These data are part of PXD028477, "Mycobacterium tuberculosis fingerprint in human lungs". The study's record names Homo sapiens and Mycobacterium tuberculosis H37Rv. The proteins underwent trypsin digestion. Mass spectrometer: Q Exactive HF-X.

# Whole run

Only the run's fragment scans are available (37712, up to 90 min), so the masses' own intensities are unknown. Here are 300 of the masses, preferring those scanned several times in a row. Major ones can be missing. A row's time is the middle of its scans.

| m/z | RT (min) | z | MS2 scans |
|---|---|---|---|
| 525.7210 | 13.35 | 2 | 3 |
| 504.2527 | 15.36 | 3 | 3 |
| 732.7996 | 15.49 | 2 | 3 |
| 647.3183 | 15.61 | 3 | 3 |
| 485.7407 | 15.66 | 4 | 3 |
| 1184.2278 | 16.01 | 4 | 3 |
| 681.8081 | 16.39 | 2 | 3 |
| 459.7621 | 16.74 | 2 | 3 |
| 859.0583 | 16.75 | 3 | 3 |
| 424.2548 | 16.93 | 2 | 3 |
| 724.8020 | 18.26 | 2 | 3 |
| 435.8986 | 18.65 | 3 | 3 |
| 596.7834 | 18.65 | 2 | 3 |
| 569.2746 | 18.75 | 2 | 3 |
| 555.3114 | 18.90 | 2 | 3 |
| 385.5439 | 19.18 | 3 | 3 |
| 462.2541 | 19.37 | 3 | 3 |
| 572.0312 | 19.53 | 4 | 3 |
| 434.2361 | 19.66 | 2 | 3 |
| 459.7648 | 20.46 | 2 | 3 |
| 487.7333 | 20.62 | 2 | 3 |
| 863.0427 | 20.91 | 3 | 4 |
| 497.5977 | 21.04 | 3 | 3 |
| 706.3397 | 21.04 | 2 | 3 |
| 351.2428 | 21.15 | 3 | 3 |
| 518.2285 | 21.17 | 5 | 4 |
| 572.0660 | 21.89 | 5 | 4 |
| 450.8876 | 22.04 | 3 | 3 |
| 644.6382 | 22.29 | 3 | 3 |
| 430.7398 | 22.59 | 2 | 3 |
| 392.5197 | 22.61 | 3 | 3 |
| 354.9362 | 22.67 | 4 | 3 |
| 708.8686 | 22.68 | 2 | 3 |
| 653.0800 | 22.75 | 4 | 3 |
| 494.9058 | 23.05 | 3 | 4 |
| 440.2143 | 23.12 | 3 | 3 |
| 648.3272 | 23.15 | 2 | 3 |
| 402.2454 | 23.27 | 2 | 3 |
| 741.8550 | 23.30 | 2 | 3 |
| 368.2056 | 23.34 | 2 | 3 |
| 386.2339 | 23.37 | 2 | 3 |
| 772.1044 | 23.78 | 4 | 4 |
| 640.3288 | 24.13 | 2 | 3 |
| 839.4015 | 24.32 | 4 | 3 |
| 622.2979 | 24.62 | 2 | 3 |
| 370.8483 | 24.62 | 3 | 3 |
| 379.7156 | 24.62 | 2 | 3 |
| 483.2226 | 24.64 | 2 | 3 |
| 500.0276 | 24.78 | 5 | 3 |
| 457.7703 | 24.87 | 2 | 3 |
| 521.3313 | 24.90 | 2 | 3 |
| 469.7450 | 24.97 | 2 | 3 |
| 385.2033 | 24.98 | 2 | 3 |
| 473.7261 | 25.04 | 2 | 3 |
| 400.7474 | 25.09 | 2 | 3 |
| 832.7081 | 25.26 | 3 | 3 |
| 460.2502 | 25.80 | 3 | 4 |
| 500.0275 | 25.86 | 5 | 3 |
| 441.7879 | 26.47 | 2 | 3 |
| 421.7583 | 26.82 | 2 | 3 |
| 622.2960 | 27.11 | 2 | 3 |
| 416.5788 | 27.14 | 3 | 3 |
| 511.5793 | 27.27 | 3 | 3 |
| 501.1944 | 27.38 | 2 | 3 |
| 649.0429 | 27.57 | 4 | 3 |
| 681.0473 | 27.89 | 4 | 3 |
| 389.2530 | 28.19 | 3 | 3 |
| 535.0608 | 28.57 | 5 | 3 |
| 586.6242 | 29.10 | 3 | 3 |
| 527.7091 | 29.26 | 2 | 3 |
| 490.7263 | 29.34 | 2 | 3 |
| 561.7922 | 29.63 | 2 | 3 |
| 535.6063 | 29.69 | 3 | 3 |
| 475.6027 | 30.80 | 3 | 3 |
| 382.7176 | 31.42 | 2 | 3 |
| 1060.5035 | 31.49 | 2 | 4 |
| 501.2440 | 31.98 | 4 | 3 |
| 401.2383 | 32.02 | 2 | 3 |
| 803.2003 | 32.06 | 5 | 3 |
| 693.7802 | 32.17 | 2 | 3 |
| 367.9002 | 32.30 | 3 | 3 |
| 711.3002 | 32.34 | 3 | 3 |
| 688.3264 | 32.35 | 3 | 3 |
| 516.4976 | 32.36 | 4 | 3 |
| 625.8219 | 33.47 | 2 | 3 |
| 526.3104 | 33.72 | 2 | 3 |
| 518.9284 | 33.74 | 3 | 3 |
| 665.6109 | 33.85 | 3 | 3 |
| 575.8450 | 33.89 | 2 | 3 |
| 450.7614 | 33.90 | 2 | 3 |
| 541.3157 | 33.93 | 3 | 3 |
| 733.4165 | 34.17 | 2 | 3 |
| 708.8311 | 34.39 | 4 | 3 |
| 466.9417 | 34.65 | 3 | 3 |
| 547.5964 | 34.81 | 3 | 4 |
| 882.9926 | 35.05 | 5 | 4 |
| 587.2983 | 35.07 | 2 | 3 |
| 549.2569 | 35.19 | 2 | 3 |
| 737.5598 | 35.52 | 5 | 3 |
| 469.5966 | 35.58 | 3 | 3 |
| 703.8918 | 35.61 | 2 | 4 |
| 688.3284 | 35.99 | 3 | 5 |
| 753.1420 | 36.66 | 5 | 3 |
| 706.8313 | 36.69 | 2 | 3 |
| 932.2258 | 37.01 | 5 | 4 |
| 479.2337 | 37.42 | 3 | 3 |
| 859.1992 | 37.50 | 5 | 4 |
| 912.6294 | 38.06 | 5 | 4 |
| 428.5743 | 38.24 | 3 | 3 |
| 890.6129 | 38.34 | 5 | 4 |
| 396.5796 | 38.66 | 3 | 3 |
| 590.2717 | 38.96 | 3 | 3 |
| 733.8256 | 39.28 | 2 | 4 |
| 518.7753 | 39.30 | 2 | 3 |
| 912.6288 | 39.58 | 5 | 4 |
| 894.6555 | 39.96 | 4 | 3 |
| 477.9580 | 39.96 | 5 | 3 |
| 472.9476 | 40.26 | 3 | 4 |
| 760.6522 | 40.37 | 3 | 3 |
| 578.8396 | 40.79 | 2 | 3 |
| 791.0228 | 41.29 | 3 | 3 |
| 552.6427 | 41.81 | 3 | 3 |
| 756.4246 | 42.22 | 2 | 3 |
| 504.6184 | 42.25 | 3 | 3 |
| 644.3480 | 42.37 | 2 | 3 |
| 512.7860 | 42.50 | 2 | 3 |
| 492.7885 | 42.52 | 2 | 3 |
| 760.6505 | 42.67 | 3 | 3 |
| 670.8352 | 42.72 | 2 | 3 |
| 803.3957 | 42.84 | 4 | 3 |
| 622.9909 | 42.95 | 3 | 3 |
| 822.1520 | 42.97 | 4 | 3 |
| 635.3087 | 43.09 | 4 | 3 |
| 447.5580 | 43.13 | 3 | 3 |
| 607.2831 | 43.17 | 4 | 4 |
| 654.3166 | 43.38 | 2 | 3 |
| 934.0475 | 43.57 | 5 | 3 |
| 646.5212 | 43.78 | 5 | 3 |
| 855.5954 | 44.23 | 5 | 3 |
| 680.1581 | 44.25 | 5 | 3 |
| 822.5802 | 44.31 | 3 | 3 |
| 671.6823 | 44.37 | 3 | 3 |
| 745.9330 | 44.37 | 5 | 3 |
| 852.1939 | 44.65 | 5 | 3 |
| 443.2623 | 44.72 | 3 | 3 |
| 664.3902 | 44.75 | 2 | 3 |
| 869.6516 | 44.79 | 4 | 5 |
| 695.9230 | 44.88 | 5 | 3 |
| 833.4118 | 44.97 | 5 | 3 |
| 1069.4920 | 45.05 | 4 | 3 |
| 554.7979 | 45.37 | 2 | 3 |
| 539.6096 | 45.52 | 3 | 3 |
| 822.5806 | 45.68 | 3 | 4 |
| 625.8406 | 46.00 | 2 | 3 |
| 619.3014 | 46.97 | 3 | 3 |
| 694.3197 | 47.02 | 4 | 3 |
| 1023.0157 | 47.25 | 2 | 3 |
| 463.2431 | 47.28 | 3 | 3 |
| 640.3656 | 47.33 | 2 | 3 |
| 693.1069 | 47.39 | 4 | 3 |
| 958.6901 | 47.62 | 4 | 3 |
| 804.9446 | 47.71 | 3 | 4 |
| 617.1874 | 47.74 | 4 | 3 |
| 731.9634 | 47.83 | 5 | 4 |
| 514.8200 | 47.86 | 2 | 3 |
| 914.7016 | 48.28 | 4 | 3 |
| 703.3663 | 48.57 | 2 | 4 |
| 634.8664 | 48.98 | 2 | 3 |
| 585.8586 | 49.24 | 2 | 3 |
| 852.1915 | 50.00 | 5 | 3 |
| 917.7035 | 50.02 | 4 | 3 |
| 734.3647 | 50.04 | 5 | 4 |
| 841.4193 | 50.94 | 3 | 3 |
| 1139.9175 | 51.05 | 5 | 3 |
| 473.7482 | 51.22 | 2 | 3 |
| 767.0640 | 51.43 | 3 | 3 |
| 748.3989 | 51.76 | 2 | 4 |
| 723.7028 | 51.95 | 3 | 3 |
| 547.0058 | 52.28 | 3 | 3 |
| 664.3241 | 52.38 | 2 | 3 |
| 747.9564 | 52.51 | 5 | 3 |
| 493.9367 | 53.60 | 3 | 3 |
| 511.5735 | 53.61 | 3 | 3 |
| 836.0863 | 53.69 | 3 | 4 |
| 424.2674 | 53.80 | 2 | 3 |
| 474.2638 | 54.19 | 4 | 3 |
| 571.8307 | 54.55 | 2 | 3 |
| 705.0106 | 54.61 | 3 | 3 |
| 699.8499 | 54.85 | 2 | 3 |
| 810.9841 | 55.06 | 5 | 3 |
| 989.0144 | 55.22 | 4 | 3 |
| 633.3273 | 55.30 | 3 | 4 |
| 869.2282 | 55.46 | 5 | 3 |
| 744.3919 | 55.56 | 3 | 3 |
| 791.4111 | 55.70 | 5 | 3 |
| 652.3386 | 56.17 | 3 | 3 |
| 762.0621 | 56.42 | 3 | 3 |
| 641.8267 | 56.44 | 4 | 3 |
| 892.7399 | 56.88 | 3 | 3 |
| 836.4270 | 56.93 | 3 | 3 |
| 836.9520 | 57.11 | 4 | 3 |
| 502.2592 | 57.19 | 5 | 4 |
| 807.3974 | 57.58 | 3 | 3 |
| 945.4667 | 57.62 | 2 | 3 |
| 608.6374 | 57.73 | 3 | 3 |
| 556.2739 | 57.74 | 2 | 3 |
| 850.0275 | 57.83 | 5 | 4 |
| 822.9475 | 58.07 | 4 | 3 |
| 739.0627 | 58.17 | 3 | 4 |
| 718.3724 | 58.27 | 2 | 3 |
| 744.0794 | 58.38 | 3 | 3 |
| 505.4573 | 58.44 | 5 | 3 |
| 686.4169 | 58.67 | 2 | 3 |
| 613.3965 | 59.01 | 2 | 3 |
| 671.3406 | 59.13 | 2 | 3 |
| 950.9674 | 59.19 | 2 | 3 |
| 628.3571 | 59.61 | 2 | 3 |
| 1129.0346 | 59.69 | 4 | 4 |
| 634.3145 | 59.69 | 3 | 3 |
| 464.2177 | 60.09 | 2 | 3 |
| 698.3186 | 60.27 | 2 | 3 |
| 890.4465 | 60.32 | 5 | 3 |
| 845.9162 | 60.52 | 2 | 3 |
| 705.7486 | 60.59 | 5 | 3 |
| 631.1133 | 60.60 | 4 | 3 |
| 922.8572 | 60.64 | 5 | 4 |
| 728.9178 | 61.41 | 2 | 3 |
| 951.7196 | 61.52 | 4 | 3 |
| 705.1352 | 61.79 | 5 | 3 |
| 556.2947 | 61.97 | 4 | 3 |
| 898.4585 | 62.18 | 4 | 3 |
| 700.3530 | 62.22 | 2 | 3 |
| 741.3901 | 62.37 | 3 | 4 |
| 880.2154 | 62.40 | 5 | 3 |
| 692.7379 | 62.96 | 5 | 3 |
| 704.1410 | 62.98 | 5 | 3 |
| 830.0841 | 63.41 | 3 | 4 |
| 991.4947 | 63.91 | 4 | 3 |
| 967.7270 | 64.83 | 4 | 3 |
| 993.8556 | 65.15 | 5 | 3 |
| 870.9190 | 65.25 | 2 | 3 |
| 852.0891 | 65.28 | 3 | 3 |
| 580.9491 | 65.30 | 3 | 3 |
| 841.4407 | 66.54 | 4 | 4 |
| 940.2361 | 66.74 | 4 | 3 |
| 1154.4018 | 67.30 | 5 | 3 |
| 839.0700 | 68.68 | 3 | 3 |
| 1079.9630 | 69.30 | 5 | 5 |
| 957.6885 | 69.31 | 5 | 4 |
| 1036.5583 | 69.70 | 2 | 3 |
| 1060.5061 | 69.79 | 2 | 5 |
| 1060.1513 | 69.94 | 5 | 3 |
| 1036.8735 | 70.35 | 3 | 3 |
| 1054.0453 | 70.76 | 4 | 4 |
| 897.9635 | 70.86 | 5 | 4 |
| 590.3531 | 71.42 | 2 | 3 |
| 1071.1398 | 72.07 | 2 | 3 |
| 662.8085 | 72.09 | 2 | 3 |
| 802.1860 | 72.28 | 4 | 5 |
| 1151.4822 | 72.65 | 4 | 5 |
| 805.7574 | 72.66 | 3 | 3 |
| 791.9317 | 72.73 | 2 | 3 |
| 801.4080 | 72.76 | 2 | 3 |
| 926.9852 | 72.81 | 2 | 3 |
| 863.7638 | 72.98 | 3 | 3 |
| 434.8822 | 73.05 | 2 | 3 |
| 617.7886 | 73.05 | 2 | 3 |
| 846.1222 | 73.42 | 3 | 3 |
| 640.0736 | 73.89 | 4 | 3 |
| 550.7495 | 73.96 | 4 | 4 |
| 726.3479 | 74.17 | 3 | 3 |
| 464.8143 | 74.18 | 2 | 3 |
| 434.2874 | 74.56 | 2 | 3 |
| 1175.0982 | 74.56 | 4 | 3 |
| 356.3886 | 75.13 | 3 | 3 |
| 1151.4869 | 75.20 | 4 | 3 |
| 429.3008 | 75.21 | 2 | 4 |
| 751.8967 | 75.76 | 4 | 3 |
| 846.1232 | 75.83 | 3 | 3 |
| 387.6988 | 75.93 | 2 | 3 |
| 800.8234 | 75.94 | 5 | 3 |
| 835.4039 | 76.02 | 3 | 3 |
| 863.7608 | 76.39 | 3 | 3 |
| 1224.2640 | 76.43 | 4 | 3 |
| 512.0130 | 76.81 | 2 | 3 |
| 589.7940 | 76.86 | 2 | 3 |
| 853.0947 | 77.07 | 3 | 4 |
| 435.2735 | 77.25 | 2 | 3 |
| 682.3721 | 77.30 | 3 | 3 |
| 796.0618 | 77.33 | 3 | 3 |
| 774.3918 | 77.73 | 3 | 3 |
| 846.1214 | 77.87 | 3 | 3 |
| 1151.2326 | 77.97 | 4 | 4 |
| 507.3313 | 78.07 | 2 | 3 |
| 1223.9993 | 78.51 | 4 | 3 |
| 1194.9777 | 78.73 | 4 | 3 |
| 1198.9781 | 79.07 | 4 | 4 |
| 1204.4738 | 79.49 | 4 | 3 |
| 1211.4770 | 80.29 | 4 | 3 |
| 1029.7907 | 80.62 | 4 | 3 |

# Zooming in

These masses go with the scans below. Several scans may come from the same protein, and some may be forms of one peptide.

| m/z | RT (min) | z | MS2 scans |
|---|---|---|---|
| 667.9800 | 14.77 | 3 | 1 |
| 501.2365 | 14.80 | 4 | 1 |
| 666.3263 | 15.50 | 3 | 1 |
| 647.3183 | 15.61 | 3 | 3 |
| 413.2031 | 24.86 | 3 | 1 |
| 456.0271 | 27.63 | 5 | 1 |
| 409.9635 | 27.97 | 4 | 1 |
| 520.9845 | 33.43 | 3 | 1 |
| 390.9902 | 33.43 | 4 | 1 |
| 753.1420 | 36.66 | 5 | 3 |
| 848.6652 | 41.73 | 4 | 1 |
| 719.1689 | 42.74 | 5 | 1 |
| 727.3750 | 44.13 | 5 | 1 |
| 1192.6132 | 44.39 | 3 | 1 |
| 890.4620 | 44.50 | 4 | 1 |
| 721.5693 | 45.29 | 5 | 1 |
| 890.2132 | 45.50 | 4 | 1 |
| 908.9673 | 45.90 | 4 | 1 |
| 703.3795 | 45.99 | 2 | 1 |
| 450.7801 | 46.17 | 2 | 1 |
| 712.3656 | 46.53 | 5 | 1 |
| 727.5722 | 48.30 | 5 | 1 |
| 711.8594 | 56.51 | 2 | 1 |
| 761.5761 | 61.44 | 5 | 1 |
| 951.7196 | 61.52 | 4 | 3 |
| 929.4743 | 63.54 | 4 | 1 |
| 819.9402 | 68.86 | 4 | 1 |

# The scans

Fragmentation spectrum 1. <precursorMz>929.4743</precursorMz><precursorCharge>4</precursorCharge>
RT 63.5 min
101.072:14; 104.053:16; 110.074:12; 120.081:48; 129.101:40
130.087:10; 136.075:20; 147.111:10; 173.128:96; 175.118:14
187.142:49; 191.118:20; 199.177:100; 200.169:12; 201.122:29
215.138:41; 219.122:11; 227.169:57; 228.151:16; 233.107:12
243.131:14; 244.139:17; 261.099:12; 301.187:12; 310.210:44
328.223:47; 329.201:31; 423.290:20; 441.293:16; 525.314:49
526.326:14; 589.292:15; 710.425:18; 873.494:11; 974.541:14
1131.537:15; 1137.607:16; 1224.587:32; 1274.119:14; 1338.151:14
Peak assignments: 175.118 (y1 +R) | 1131.537 (y20^2) | 1224.587 (y22^2 +SV) | 1274.119 (y23^2 +V) | 1338.151 (y24^2 +Q) | 328.223 (b3 +IIT) | 261.099 (y2-NH3) | 310.210 (b3-H2O) | 101.072 (immonium Q) | 104.053 (immonium M) | 136.075 (immonium Y)
Suggested sequence: IITILEEEVQVSVCGLYTYGKPVPGRVTM(+15.99)NMCR
Conf.: less likely
Alternatives: IITILEEEVQVSVCGLYTYGKPVP(+15.99)GRVTMNMCR [less likely]; IITILEEEVQVSVCGLYTYGKPVPGRVTMNM(+15.99)CR [less likely]

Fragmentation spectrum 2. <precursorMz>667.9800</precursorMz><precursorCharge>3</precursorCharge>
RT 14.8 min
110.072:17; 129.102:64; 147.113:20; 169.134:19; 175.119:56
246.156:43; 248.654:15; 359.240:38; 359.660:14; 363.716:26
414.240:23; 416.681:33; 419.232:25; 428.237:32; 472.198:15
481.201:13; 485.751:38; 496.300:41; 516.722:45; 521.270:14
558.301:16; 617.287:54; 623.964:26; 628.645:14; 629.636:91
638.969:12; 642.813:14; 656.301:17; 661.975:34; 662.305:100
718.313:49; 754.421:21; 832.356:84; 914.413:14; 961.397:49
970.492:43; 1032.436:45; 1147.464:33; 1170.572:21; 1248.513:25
Peak assignments: 175.119 (y1 +R) | 246.156 (y2 +A) | 359.240 (y3 +L) | 496.300 (y4 +H) | 248.654 (y4^2) | 718.313 (y5 +C(+119.00)) | 359.660 (y5^2) | 832.356 (y6 +N) | 416.681 (y6^2) | 961.397 (y7 +E) | 481.201 (y7^2) | 1032.436 (y8 +A) | 516.722 (y8^2) | 1147.464 (y9 +D) | 1248.513 (y10 +T) | 629.636 (y16^3) | 558.301 (b5) | 754.421 (b7 +PV) | 428.237 (b8^2 +T) | 970.492 (b9 +D) | 485.751 (b9^2) | 521.270 (b10^2 +A) | 1170.572 (b11 +E) | 642.813 (b12^2 +N) | 914.413 (b16^2) | 472.198 (y7-H2O^2) | 419.232 (b8-H2O^2) | 661.975 (precursor-H2O^3) | 662.305 (precursor-NH3^3) | 110.072 (immonium H)
Suggested sequence: DGTRKPVTDAENC(+119.00)HLAR
Conf.: highly likely

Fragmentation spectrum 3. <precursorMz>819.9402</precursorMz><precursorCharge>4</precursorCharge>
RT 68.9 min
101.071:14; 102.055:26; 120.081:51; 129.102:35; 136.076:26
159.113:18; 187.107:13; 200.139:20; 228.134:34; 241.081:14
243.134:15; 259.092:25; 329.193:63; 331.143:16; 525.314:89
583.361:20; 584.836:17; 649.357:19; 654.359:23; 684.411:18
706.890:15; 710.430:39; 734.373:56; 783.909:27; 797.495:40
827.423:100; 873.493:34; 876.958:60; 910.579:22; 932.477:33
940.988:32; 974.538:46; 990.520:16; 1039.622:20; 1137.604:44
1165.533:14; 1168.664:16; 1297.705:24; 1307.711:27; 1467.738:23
Peak assignments: 329.193 (y3 +PGR) | 525.314 (y5 +PV) | 710.430 (y7 +GK) | 873.493 (y8 +Y) | 974.538 (y9 +T) | 1137.604 (y10 +Y) | 1307.711 (y12 +GL) | 654.359 (y12^2) | 1467.738 (y13 +C(+57.02)) | 734.373 (y13^2) | 783.909 (y14^2 +V) | 827.423 (y15^2 +S) | 876.958 (y16^2 +V) | 940.988 (y17^2 +Q) | 990.520 (y18^2 +V) | 583.361 (b5) | 684.411 (b6 +T) | 797.495 (b7 +I) | 910.579 (b8 +L) | 1039.622 (b9 +E) | 1168.664 (b10 +E) | 584.836 (b10^2) | 1297.705 (b11 +E) | 649.357 (b11^2) | 932.477 (y17-NH3^2) | 159.113 (int. VS-CO) | 187.107 (int. VS) | 200.139 (int. VQ-CO) | 228.134 (int. VQ) | 241.081 (int. EE-H2O) | 243.134 (int. LE) | 259.092 (int. EE) | 331.143 (int. C(+57.02)GL) | 101.071 (immonium Q) | 102.055 (immonium E) | 136.076 (immonium Y)
Suggested sequence: MPKIITILEEEVQVSVC(+57.02)GLYTYGKPVPGR
Conf.: almost certain

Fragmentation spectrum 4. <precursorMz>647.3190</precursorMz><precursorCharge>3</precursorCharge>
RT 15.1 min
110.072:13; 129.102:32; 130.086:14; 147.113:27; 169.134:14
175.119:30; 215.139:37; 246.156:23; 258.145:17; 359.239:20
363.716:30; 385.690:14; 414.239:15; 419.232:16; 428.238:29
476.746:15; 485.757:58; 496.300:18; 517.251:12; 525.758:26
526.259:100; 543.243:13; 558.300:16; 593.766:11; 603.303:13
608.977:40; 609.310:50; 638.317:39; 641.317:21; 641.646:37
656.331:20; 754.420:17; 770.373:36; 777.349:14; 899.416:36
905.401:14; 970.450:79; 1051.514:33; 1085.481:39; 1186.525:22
Compared with scan 2, the neutral mass is about 61.98 Da lighter. Shared peaks include that scan's b5, b7, b8^2, y1, y2, y3 and y4. Shifted by that mass, divided by the ion's charge: scan 2's y5 to 656.331, y6 to 770.373, y6^2 to 385.690, y7 to 899.416, y8 to 970.450.
Peak assignments: 175.119 (y1 +R) | 246.156 (y2 +A) | 359.239 (y3 +L) | 496.300 (y4 +H) | 656.331 (y5 +C(+57.02)) | 770.373 (y6 +N) | 385.690 (y6^2) | 899.416 (y7 +E) | 970.450 (y8 +A) | 1085.481 (y9 +D) | 543.243 (y9^2) | 1186.525 (y10 +T) | 593.766 (y10^2) | 608.977 (y16^3) | 558.300 (b5) | 754.420 (b7 +PV) | 428.238 (b8^2 +T) | 419.232 (b8-H2O^2) | 476.746 (b9-H2O^2) | 641.317 (precursor-H2O^3) | 641.646 (precursor-NH3^3) | 110.072 (immonium H) | 609.310 (y16^3 iso1)
Suggested sequence: DGTRKPVTDAENC(+57.02)HLAR
Conf.: almost certain

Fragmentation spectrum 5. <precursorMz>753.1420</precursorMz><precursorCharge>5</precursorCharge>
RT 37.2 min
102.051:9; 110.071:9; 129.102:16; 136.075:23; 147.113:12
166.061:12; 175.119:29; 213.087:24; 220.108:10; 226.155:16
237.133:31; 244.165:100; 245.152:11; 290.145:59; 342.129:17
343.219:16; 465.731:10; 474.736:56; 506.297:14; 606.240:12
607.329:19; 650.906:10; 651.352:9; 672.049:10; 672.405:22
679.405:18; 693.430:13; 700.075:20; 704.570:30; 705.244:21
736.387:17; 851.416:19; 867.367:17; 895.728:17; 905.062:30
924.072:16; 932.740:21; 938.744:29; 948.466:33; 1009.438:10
Peak assignments: none
Suggested sequence: no peptide assigned

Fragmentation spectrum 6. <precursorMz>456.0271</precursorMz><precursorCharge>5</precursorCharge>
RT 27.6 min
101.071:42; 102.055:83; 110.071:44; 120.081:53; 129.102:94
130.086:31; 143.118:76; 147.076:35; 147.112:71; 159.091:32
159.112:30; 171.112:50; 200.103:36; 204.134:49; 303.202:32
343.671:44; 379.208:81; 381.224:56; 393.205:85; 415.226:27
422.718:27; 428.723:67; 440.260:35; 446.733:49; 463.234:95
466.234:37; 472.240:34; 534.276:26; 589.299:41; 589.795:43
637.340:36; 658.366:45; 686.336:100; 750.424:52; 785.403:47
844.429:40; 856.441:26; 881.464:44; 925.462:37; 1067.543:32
Peak assignments: 147.112 (y1 +K) | 204.134 (y2 +G) | 303.202 (y3 +V) | 440.260 (y4 +H) | 658.366 (y6 +AF) | 844.429 (y8 +GE) | 422.718 (y8^2) | 466.234 (y9^2 +S) | 686.336 (b6) | 343.671 (b6^2) | 785.403 (b7 +V) | 393.205 (b7^2) | 856.441 (b8 +A) | 428.723 (b8^2) | 472.240 (b9^2 +S) | 129.102 (y1-H2O) | 130.086 (y1-NH3) | 925.462 (b9-H2O) | 463.234 (b9-H2O^2) | 143.118 (int. VA-CO) | 171.112 (int. VA) | 102.055 (immonium E) | 110.071 (immonium H) | 120.081 (immonium F)
Suggested sequence: RHTFSGVASVESSSGEAFHVGK
Conf.: almost certain

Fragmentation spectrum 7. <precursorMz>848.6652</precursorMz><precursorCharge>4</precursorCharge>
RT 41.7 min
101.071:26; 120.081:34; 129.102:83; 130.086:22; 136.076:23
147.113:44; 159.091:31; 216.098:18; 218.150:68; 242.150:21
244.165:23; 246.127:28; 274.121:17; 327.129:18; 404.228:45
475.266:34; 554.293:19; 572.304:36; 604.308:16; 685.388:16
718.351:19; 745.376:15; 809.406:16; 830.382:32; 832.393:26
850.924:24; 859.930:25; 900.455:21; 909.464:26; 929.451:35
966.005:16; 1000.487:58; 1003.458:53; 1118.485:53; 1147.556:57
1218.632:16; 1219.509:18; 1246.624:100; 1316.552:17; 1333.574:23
Peak assignments: none
Suggested sequence: no reliable match

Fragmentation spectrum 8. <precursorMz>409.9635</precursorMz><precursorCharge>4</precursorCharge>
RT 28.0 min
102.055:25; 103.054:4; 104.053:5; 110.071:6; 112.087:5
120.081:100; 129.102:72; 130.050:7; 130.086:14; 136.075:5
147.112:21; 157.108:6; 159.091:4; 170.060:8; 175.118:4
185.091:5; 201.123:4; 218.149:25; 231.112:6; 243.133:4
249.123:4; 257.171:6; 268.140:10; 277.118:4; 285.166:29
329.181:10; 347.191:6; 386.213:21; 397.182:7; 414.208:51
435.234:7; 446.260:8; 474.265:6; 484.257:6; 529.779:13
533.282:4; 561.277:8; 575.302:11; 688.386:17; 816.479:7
Peak assignments: 147.112 (y1 +K) | 218.149 (y2 +A) | 347.191 (y3 +E) | 446.260 (y4 +V) | 575.302 (y5 +E) | 688.386 (y6 +I) | 816.479 (y7 +K) | 474.265 (y8^2 +M) | 285.166 (b2 +RQ) | 414.208 (b3 +E) | 561.277 (b4 +F) | 129.102 (y1-H2O) | 130.086 (y1-NH3) | 201.123 (y2-NH3) | 329.181 (y3-H2O) | 529.779 (y9-H2O^2) | 268.140 (b2-NH3) | 397.182 (b3-NH3) | 257.171 (a2) | 386.213 (a3) | 533.282 (a4) | 243.133 (int. IE) | 249.123 (int. EF-CO) | 277.118 (int. EF) | 102.055 (immonium E) | 104.053 (immonium M) | 112.087 (immonium R-NH3) | 120.081 (immonium F)
Suggested sequence: RQEFEMKIEVEAK
Conf.: almost certain

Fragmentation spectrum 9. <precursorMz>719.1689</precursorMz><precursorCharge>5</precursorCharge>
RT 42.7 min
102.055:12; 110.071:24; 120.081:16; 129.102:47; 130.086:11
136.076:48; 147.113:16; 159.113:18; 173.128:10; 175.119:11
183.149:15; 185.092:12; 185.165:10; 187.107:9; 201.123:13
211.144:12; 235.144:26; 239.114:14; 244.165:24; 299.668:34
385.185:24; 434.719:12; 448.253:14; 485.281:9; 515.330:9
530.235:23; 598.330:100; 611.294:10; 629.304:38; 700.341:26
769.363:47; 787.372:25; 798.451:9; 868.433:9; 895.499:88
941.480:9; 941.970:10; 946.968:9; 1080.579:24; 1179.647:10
Peak assignments: 175.119 (y1 +R) | 485.281 (y5) | 598.330 (y6 +P(+15.99)) | 299.668 (y6^2) | 798.451 (y8 +SI) | 895.499 (y9 +P) | 448.253 (y9^2) | 1080.579 (y11 +GQ) | 1179.647 (y12 +V) | 239.114 (b2 +HT) | 530.235 (b5 +FSG) | 629.304 (b6 +V) | 700.341 (b7 +A) | 787.372 (b8 +S) | 611.294 (b6-H2O) | 769.363 (b8-H2O) | 385.185 (b8-H2O^2) | 868.433 (b9-H2O) | 434.719 (b9-H2O^2) | 159.113 (int. SV-CO) | 173.128 (int. SI-CO) | 183.149 (int. PI-CO) | 185.092 (int. PS) | 187.107 (int. SV) | 201.123 (int. SI) | 211.144 (int. PI) | 102.055 (immonium E) | 110.071 (immonium H) | 120.081 (immonium F)
Suggested sequence: HTFSGVASVESSSGEAFHVGKTPIVGQPSIP(+15.99)GGPVR
Conf.: about even

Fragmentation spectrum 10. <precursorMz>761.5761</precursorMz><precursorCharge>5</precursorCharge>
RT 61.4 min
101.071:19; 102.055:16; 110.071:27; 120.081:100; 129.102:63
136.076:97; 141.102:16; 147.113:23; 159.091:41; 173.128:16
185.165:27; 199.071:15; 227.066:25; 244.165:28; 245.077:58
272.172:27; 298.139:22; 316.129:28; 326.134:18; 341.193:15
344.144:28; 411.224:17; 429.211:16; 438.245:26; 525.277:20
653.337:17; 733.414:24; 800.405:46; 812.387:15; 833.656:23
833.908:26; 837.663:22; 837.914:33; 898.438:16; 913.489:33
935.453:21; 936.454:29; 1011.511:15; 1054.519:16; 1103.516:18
Peak assignments: 147.113 (y1 +K) | 341.193 (y3 +HG) | 438.245 (y4 +P) | 525.277 (y5 +S) | 653.337 (y6 +Q) | 800.405 (y7 +F) | 913.489 (y8 +L) | 1011.511 (y26^3) | 1054.519 (y27^3 +E) | 245.077 (b2 +ED) | 344.144 (b3 +V) | 129.102 (y1-H2O) | 227.066 (b2-H2O) | 326.134 (b3-H2O) | 102.055 (a1) | 316.129 (int. WE) | 429.211 (int. IWE) | 101.071 (immonium Q) | 110.071 (immonium H) | 120.081 (immonium F) | 159.091 (immonium W)
Suggested sequence: EDVIWELLNHAQEHFGKDKPDNFQLFQSPHGK
Conf.: highly likely

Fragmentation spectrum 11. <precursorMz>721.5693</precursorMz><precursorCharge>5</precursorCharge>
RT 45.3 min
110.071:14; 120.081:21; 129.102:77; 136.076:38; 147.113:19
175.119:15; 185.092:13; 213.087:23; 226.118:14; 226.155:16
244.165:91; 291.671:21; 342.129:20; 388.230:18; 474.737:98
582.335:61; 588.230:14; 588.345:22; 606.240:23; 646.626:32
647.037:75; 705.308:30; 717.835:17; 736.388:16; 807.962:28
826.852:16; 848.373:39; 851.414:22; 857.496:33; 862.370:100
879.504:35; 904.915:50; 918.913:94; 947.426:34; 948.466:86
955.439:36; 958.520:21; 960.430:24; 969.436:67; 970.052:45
Peak assignments: none
Suggested sequence: no confident match

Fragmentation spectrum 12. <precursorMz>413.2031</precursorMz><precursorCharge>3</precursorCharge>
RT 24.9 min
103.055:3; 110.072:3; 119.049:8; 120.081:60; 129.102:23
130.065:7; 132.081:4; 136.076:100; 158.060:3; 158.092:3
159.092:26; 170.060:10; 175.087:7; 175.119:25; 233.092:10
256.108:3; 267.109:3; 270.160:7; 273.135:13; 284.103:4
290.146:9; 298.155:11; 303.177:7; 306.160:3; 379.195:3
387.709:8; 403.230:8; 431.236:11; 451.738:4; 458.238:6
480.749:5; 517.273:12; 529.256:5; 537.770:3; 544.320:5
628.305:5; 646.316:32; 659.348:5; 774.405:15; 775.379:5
Peak assignments: 175.119 (y1 +R) | 290.146 (y2 +D) | 403.230 (y3 +L) | 517.273 (y4 +N) | 646.316 (y5 +E) | 774.405 (y6 +K) | 387.709 (y6^2) | 480.749 (y7^2 +W) | 537.770 (y8^2 +N) | 158.092 (y1-NH3) | 628.305 (y5-H2O) | 379.195 (y6-NH3^2) | 529.256 (y8-NH3^2) | 136.076 (immonium Y) | 159.092 (immonium W)
Suggested sequence: YNWKENLDR
Conf.: almost certain

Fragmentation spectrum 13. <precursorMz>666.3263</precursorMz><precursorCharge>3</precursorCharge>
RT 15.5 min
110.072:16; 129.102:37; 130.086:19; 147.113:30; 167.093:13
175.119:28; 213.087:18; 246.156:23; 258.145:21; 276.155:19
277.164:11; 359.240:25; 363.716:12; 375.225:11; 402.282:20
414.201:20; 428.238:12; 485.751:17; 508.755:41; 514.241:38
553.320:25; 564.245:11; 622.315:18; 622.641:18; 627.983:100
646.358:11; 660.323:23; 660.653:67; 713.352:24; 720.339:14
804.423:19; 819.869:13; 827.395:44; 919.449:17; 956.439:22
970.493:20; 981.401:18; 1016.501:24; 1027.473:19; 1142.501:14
Relative to scan 4, this peptide measures about 57.02 Da heavier. The peaks in common include that scan's b8^2, y1, y2 and y3. Shifted by that mass, divided by the ion's charge: scan 4's y4 to 553.320, y5 to 713.352, y6 to 827.395, y6^2 to 414.201, y7 to 956.439.
Peak assignments: 175.119 (y1 +R) | 246.156 (y2 +A) | 359.240 (y3 +L) | 553.320 (y4 +H(+57.02)) | 277.164 (y4^2) | 713.352 (y5 +C(+57.02)) | 827.395 (y6 +N) | 414.201 (y6^2) | 956.439 (y7 +E) | 1027.473 (y8 +A) | 514.241 (y8^2) | 1142.501 (y9 +D) | 720.339 (y12^2 +PVT) | 627.983 (y16^3) | 428.238 (b8^2) | 970.493 (b9 +D) | 485.751 (b9^2) | 819.869 (b14^2) | 660.323 (precursor-H2O^3) | 660.653 (precursor-NH3^3) | 110.072 (immonium H)
Suggested sequence: DGTRKPVTDAENC(+57.02)H(+57.02)LAR
Conf.: highly likely

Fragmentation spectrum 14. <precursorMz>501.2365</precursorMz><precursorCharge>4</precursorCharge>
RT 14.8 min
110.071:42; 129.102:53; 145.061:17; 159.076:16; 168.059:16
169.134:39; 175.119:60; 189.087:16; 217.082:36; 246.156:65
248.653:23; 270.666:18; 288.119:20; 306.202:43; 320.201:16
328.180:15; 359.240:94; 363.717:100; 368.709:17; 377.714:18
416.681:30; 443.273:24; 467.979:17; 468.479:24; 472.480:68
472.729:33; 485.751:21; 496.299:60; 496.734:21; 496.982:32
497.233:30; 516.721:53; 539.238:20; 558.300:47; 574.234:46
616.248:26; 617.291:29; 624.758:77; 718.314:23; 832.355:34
Same neutral mass as scan 2, in a different charge state and at about the same time. The peaks in common include scan 2's y2, y3, y4, y4^2, y5, y6, y6^2 and y8^2.
Peak assignments: 175.119 (y1 +R) | 246.156 (y2 +A) | 359.240 (y3 +L) | 496.299 (y4 +H) | 248.653 (y4^2) | 718.314 (y5 +C(+119.00)) | 832.355 (y6 +N) | 416.681 (y6^2) | 516.721 (y8^2 +AE) | 574.234 (y9^2 +D) | 624.758 (y10^2 +T) | 472.480 (y16^4) | 558.300 (b5) | 328.180 (b6^2 +P) | 377.714 (b7^2 +V) | 485.751 (b9^2 +TD) | 616.248 (y10-NH3^2) | 368.709 (b7-H2O^2) | 145.061 (a2) | 496.734 (precursor-H2O^4) | 496.982 (precursor-NH3^4) | 159.076 (int. GT) | 189.087 (int. TD-CO) | 217.082 (int. TD) | 288.119 (int. TDA) | 443.273 (int. GTRK) | 110.071 (immonium H) | 472.729 (y16^4 iso1) | 497.233 (precursor-NH3^4 iso1)
Suggested sequence: DGTRKPVTDAENC(+119.00)HLAR
Conf.: highly likely

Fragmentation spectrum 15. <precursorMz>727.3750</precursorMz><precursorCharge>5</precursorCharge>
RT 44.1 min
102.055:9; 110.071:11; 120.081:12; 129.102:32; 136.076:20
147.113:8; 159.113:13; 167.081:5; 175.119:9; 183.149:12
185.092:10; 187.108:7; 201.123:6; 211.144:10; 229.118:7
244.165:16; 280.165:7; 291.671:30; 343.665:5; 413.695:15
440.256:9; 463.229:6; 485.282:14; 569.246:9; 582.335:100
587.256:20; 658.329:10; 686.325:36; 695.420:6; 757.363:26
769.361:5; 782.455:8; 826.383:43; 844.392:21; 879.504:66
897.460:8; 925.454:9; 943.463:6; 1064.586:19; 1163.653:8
Peak assignments: 175.119 (y1 +R) | 485.282 (y5) | 582.335 (y6 +P) | 291.671 (y6^2) | 695.420 (y7 +I) | 782.455 (y8 +S) | 879.504 (y9 +P) | 440.256 (y9^2) | 1064.586 (y11 +GQ) | 1163.653 (y12 +V) | 897.460 (y27^3) | 587.256 (b5) | 686.325 (b6 +V) | 343.665 (b6^2) | 757.363 (b7 +A) | 844.392 (b8 +S) | 943.463 (b9 +V) | 569.246 (b5-H2O) | 826.383 (b8-H2O) | 413.695 (b8-H2O^2) | 925.454 (b9-H2O) | 463.229 (b9-H2O^2) | 658.329 (a6) | 159.113 (int. SV-CO) | 167.081 (int. PS-H2O) | 183.149 (int. PI-CO) | 185.092 (int. PS) | 187.108 (int. SV) | 201.123 (int. SI) | 211.144 (int. PI) | 229.118 (int. VE) | 102.055 (immonium E) | 110.071 (immonium H) | 120.081 (immonium F)
Suggested sequence: (+57.02)-HTFSGVASVESSSGEAFHVGKTPIVGQPSIPGGPVR
Conf.: less likely
Alternatives: H(+57.02)TFSGVASVESSSGEAFHVGKTPIVGQPSIPGGPVR [less likely]

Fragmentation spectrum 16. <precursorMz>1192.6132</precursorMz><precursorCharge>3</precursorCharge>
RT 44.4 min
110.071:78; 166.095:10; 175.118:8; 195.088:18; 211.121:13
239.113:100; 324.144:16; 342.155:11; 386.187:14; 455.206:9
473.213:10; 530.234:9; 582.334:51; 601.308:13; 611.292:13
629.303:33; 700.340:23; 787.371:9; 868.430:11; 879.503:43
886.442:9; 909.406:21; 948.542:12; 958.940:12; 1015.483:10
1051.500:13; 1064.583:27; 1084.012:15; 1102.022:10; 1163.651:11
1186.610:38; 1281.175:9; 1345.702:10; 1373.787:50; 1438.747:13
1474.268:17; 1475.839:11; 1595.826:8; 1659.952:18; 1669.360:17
Peak assignments: 175.118 (y1 +R) | 582.334 (y6) | 879.503 (y9 +PSI) | 1064.583 (y11 +GQ) | 1163.651 (y12 +V) | 1373.787 (y14 +PI) | 1659.952 (y17 +GKT) | 948.542 (y19^2 +HV) | 1281.175 (y26^2) | 1345.702 (y27^2 +E) | 1438.747 (y29^2 +SV) | 1474.268 (y30^2 +A) | 1595.826 (y33^2 +SGV) | 1669.360 (y34^2 +F) | 239.113 (b2 +HT) | 473.213 (b4 +FS) | 530.234 (b5 +G) | 629.303 (b6 +V) | 700.340 (b7 +A) | 787.371 (b8 +S) | 886.442 (b9 +V) | 1015.483 (b10 +E) | 909.406 (b18^2) | 958.940 (b19^2 +V) | 1051.500 (b21^2 +GK) | 1102.022 (b22^2 +T) | 455.206 (b4-H2O) | 611.292 (b6-H2O) | 868.430 (b9-H2O) | 211.121 (a2) | 601.308 (a6) | 1186.610 (precursor-H2O^3) | 110.071 (immonium H)
Suggested sequence: HTFSGVASVESSSGEAFHVGKTPIVGQPSIPGGPVR
Conf.: almost certain

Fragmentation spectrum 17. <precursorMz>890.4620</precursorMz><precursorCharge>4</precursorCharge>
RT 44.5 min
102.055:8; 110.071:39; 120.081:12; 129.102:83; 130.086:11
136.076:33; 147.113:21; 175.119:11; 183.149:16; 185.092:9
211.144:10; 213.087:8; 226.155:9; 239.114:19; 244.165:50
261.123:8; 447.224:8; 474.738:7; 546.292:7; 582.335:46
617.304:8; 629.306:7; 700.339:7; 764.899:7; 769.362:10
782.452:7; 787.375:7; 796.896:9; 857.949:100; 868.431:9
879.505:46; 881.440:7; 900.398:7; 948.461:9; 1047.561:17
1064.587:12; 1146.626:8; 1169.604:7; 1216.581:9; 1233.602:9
Peak assignments: 175.119 (y1 +R) | 582.335 (y6) | 782.452 (y8 +SI) | 879.505 (y9 +P) | 1047.561 (y11 +GQ(-17.03)) | 1146.626 (y12 +V) | 239.114 (b2 +HT) | 629.306 (b6) | 700.339 (b7 +A) | 787.375 (b8 +S) | 769.362 (b8-H2O) | 868.431 (b9-H2O) | 900.398 (b18-H2O^2) | 102.055 (immonium E) | 110.071 (immonium H) | 120.081 (immonium F)
Suggested sequence: HTFSGVASVESSSGEAFHVGKTPIVGQ(-17.03)PSIPGGPVR
Conf.: less likely

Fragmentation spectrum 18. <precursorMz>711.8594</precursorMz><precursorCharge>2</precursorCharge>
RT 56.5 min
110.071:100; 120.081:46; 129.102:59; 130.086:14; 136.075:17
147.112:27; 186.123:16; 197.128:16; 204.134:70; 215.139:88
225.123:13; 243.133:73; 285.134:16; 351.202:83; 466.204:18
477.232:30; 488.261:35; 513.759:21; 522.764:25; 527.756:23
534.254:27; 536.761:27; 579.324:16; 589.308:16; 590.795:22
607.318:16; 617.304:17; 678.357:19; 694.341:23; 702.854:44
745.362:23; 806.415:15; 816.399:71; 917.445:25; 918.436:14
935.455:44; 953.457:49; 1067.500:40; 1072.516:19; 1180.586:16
Peak assignments: 147.112 (y1 +K) | 204.134 (y2 +G) | 351.202 (y3 +F) | 488.261 (y4 +H) | 617.304 (y5 +E) | 745.362 (y6 +Q) | 816.399 (y7 +A) | 953.457 (y8 +H) | 477.232 (y8^2) | 1067.500 (y9 +N) | 534.254 (y9^2) | 1180.586 (y10 +L) | 590.795 (y10^2) | 243.133 (b2 +EL) | 607.318 (b5 +LNH) | 678.357 (b6 +A) | 806.415 (b7 +Q) | 935.455 (b8 +E) | 1072.516 (b9 +H) | 536.761 (b9^2) | 129.102 (y1-H2O) | 130.086 (y1-NH3) | 186.123 (y2-H2O) | 225.123 (b2-H2O) | 589.308 (b5-H2O) | 917.445 (b8-H2O) | 918.436 (b8-NH3) | 527.756 (b9-H2O^2) | 215.139 (a2) | 579.324 (a5) | 702.854 (precursor-H2O^2) | 285.134 (int. HF) | 466.204 (int. HAQE) | 110.071 (immonium H) | 120.081 (immonium F)
Suggested sequence: ELLNHAQEHFGK
Conf.: almost certain

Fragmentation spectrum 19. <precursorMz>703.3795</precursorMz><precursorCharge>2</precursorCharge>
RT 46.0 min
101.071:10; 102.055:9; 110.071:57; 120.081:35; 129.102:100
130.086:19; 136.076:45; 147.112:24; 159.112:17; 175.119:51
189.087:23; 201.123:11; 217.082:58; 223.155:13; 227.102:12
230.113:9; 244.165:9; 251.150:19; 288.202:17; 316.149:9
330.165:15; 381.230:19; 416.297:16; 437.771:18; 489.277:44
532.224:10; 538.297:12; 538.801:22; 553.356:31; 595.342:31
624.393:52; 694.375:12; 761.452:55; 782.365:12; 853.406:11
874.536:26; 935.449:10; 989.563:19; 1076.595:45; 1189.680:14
Peak assignments: 175.119 (y1 +R) | 288.202 (y2 +L) | 416.297 (y3 +K) | 553.356 (y4 +H) | 624.393 (y5 +A) | 761.452 (y6 +H) | 381.230 (y6^2) | 874.536 (y7 +L) | 437.771 (y7^2) | 989.563 (y8 +D) | 1076.595 (y9 +S) | 538.801 (y9^2) | 1189.680 (y10 +L) | 595.342 (y10^2) | 217.082 (b2 +SE) | 330.165 (b3 +L) | 532.224 (b5 +SD) | 782.365 (b7 +LH) | 853.406 (b8 +A) | 189.087 (a2) | 694.375 (precursor-H2O^2) | 201.123 (int. LS) | 223.155 (int. LH-CO) | 251.150 (int. LH) | 316.149 (int. LSD) | 102.055 (immonium E) | 110.071 (immonium H)
Suggested sequence: SELSDLHAHKLR
Conf.: almost certain

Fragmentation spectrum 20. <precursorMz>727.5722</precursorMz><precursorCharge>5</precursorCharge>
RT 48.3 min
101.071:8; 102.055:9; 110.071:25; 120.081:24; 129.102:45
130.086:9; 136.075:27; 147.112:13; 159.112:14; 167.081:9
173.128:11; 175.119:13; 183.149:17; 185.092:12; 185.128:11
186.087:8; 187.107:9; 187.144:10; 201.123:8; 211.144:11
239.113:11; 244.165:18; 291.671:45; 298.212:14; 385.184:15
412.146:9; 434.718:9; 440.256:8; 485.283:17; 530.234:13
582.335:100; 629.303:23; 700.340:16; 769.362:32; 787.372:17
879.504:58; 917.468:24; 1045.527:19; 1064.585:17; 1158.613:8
Peak assignments: 175.119 (y1 +R) | 485.283 (y5) | 582.335 (y6 +P) | 291.671 (y6^2) | 879.504 (y9 +PSI) | 440.256 (y9^2) | 1064.585 (y11 +GQ) | 239.113 (b2 +HT) | 530.234 (b5 +FSG) | 629.303 (b6 +V) | 700.340 (b7 +A) | 787.372 (b8 +S) | 769.362 (b8-H2O) | 385.184 (b8-H2O^2) | 434.718 (b9-H2O^2) | 159.112 (int. SV-CO) | 167.081 (int. PS-H2O) | 173.128 (int. SI-CO) | 183.149 (int. PI-CO) | 185.092 (int. PS) | 186.087 (int. GQ) | 187.107 (int. SV) | 201.123 (int. SI) | 211.144 (int. PI) | 101.071 (immonium Q) | 102.055 (immonium E) | 110.071 (immonium H) | 120.081 (immonium F)
Suggested sequence: HTFSGVASVESSSGEAFHVGK(+58.01)TPIVGQPSIPGGPVR
Conf.: less likely

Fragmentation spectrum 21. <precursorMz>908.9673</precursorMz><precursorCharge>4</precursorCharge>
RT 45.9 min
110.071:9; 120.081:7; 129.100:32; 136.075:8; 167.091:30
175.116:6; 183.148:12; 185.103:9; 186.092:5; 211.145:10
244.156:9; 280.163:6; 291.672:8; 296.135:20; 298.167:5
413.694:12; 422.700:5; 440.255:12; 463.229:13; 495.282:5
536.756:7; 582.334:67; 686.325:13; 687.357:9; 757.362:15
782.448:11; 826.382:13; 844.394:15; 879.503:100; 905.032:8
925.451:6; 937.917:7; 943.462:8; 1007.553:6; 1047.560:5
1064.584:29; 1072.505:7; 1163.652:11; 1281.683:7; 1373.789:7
Peak assignments: 175.116 (y1 +R) | 582.334 (y6) | 291.672 (y6^2) | 782.448 (y8 +SI) | 879.503 (y9 +P) | 440.255 (y9^2) | 1007.553 (y10 +Q) | 1064.584 (y11 +G) | 1163.652 (y12 +V) | 1373.789 (y14 +PI) | 296.135 (b2 +H(+57.02)T) | 686.325 (b6) | 757.362 (b7 +A) | 844.394 (b8 +S) | 422.700 (b8^2) | 943.462 (b9 +V) | 1072.505 (b10 +E) | 536.756 (b10^2) | 937.917 (b18^2) | 495.282 (y10-H2O^2) | 1047.560 (y11-NH3) | 826.382 (b8-H2O) | 413.694 (b8-H2O^2) | 925.451 (b9-H2O) | 463.229 (b9-H2O^2) | 167.091 (a1) | 183.148 (int. PI-CO) | 211.145 (int. PI) | 110.071 (immonium H) | 120.081 (immonium F)
Suggested sequence: H(+57.02)TFSGVASVESSSGEAFHVGKTPIVGQPSIPGGPVR
Conf.: less likely
Alternatives: (+57.02)-HTFSGVASVESSSGEAFHVGKTPIVGQPSIPGGPVR [less likely]

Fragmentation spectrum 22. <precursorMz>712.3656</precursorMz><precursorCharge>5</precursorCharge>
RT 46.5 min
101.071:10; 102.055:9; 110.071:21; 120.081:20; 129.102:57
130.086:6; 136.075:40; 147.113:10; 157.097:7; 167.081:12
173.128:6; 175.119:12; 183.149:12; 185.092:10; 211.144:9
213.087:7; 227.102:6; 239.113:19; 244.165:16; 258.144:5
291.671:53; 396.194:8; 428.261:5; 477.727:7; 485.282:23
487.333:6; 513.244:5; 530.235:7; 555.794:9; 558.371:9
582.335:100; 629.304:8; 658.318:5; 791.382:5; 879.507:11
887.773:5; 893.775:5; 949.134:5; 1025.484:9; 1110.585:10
Peak assignments: none
Suggested sequence: unidentified

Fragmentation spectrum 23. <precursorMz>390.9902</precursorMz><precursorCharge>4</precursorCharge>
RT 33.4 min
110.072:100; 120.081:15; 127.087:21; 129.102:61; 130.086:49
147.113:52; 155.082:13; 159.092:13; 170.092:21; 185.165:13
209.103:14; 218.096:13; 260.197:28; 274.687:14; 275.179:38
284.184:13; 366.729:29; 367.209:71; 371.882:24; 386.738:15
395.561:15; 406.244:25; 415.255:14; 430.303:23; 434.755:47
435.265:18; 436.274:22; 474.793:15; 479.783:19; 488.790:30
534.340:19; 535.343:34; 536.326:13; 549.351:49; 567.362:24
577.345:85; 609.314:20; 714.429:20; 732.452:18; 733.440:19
Peak assignments: 147.113 (y1 +K) | 260.197 (y2 +L) | 430.303 (y4 +AV) | 567.362 (y5 +H) | 284.184 (y5^2) | 714.429 (y6 +F) | 406.244 (y7^2 +P) | 434.755 (y8^2 +G) | 129.102 (y1-H2O) | 130.086 (y1-NH3) | 367.209 (b3-NH3) | 577.345 (b5-NH3) | 732.452 (b7-H2O) | 733.440 (b7-NH3) | 366.729 (b7-H2O^2) | 415.255 (b8-H2O^2) | 488.790 (b9-H2O^2) | 127.087 (int. GP-CO) | 155.082 (int. GP) | 209.103 (int. HA) | 110.072 (immonium H) | 120.081 (immonium F)
Suggested sequence: QVRPIVGPFHAVLK
Conf.: almost certain
Source protein: Fibulin-1 (FBLN1, P23142)

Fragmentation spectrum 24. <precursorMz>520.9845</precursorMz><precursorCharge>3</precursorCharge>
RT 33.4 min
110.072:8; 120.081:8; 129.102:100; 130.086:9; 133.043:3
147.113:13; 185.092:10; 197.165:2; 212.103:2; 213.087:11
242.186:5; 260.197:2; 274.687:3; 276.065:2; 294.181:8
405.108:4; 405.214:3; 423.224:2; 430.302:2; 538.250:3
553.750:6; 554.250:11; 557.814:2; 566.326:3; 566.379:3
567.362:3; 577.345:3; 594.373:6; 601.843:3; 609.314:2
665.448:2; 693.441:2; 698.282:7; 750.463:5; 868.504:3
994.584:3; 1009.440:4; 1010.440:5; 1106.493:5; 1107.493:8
Same neutral mass as scan 23, in a different charge state and at about the same time. The peaks in common include that scan's y1, y2, y4 and y5.
Peak assignments: 147.113 (y1 +K) | 260.197 (y2 +L) | 430.302 (y4 +AV) | 567.362 (y5 +H) | 868.504 (y8 +GPF) | 594.373 (b5) | 693.441 (b6 +V) | 750.463 (b7 +G) | 994.584 (b9 +PF) | 566.326 (b10^2 +H) | 601.843 (b11^2 +A) | 129.102 (y1-H2O) | 130.086 (y1-NH3) | 242.186 (y2-H2O) | 577.345 (b5-NH3) | 557.814 (b10-NH3^2) | 566.379 (a5) | 665.448 (a6) | 110.072 (immonium H) | 120.081 (immonium F)
Suggested sequence: QVRPIVGPFHAVLK
Conf.: almost certain
Source protein: Fibulin-1 (FBLN1, P23142)

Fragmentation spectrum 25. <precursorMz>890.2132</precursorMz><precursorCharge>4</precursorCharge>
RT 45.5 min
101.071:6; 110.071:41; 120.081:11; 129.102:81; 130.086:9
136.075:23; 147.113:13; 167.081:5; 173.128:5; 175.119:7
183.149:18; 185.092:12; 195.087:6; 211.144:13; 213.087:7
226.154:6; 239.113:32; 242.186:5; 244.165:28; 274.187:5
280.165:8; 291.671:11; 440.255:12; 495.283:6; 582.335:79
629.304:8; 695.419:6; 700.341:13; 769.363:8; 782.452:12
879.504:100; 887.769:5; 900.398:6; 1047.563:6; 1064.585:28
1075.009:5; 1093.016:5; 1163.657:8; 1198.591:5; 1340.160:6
Peak assignments: 175.119 (y1 +R) | 274.187 (y2 +V) | 582.335 (y6) | 291.671 (y6^2) | 695.419 (y7 +I) | 782.452 (y8 +S) | 879.504 (y9 +P) | 440.255 (y9^2) | 1064.585 (y11 +GQ) | 1163.657 (y12 +V) | 239.113 (b2 +HT) | 629.304 (b6) | 700.341 (b7 +A) | 769.363 (b8 +S(-18.01)) | 900.398 (b18^2) | 1093.016 (b22^2) | 1340.160 (b27^2) | 495.283 (y10-H2O^2) | 1047.563 (y11-NH3) | 167.081 (int. PS-H2O) | 183.149 (int. PI-CO) | 185.092 (int. PS) | 211.144 (int. PI) | 101.071 (immonium Q) | 110.071 (immonium H) | 120.081 (immonium F)
Suggested sequence: HTFSGVAS(-18.01)VESSSGEAFHVGKTPIVGQPSIPGGPVR
Conf.: less likely
Alternatives: HTFSGVASVES(-18.01)SSGEAFHVGKTPIVGQPSIPGGPVR [less likely]; HTFSGVASVESS(-18.01)SGEAFHVGKTPIVGQPSIPGGPVR [less likely]; HTFSGVASVESSS(-18.01)GEAFHVGKTPIVGQPSIPGGPVR [less likely]

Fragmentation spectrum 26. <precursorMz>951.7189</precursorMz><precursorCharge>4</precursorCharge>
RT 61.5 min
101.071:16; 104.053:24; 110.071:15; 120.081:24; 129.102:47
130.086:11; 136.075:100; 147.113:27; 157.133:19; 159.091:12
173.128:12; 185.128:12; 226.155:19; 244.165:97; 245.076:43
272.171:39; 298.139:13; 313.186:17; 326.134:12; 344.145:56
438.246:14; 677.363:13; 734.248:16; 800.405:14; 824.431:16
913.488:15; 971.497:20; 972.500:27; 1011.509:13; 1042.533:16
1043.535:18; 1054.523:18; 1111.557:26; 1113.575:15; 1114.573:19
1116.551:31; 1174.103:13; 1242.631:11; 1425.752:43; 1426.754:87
The same neutral mass as scan 10, in a different charge state and at about the same time. Recurring here: scan 10's b2, b3, y1, y4, y7, y8, y26^3 and y27^3.
Peak assignments: 147.113 (y1 +K) | 438.246 (y4 +PHG) | 800.405 (y7 +FQS) | 913.488 (y8 +L) | 1011.509 (y26^3) | 1054.523 (y27^3 +E) | 1116.551 (y28^3 +W) | 245.076 (b2 +ED) | 344.145 (b3 +V) | 129.102 (y1-H2O) | 130.086 (y1-NH3) | 326.134 (b3-H2O) | 101.071 (immonium Q) | 110.071 (immonium H) | 120.081 (immonium F) | 159.091 (immonium W)
Suggested sequence: EDVIWELLNHAQEHFGKDKPDNFQLFQSPHGK
Conf.: highly likely

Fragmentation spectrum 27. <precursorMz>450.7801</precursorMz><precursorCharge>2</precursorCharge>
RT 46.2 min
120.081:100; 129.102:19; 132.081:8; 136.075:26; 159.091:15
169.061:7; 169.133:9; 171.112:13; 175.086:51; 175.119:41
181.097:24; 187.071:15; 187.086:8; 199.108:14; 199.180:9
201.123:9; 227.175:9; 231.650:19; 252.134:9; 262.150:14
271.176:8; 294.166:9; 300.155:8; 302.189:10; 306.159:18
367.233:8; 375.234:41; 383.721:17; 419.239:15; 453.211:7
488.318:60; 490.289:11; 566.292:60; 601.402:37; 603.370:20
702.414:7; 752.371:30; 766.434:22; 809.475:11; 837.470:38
Peak assignments: 175.119 (y1 +R) | 262.150 (y2 +S) | 375.234 (y3 +L) | 488.318 (y4 +L) | 601.402 (y5 +L) | 187.071 (b2 +EG) | 300.155 (b3 +L) | 169.061 (b2-H2O)
Suggested sequence: EGLLLLSR
Conf.: almost certain

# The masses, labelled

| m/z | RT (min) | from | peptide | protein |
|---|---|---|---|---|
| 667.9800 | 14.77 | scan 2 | DGTRKPVTDAENC(+119.00)HLAR | - |
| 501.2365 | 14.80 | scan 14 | DGTRKPVTDAENC(+119.00)HLAR | - |
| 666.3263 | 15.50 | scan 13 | DGTRKPVTDAENC(+57.02)H(+57.02)LAR | - |
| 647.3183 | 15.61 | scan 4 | DGTRKPVTDAENC(+57.02)HLAR | - |
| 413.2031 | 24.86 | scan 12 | YNWKENLDR | - |
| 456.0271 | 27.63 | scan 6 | RHTFSGVASVESSSGEAFHVGK | - |
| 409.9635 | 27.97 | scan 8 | RQEFEMKIEVEAK | - |
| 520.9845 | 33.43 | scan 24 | QVRPIVGPFHAVLK | FBLN1 |
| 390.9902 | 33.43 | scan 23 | QVRPIVGPFHAVLK | FBLN1 |
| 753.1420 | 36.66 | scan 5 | unassigned | - |
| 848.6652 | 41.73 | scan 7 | unassigned | - |
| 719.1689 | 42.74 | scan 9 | HTFSGVASVESSSGEAFHVGKTPIVGQPSIP(+15.99)GGPVR (only a guess) | - |
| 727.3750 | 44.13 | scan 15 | (+57.02)-HTFSGVASVESSSGEAFHVGKTPIVGQPSIPGGPVR (only a guess) | - |
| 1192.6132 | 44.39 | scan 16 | HTFSGVASVESSSGEAFHVGKTPIVGQPSIPGGPVR | - |
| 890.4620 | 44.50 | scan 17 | HTFSGVASVESSSGEAFHVGKTPIVGQ(-17.03)PSIPGGPVR (only a guess) | - |
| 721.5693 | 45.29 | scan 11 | unassigned | - |
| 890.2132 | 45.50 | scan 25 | HTFSGVAS(-18.01)VESSSGEAFHVGKTPIVGQPSIPGGPVR (only a guess) | - |
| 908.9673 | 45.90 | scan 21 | H(+57.02)TFSGVASVESSSGEAFHVGKTPIVGQPSIPGGPVR (only a guess) | - |
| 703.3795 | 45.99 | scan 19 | SELSDLHAHKLR | - |
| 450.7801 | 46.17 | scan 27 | EGLLLLSR | - |
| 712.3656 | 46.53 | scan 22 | unassigned | - |
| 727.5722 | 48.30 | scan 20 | HTFSGVASVESSSGEAFHVGK(+58.01)TPIVGQPSIPGGPVR (only a guess) | - |
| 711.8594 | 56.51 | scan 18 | ELLNHAQEHFGK | - |
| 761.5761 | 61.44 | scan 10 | EDVIWELLNHAQEHFGKDKPDNFQLFQSPHGK | - |
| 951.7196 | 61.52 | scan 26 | EDVIWELLNHAQEHFGKDKPDNFQLFQSPHGK | - |
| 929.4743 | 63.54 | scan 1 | IITILEEEVQVSVCGLYTYGKPVPGRVTM(+15.99)NMCR (only a guess) | - |
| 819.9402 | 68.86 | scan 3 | MPKIITILEEEVQVSVC(+57.02)GLYTYGKPVPGR | - |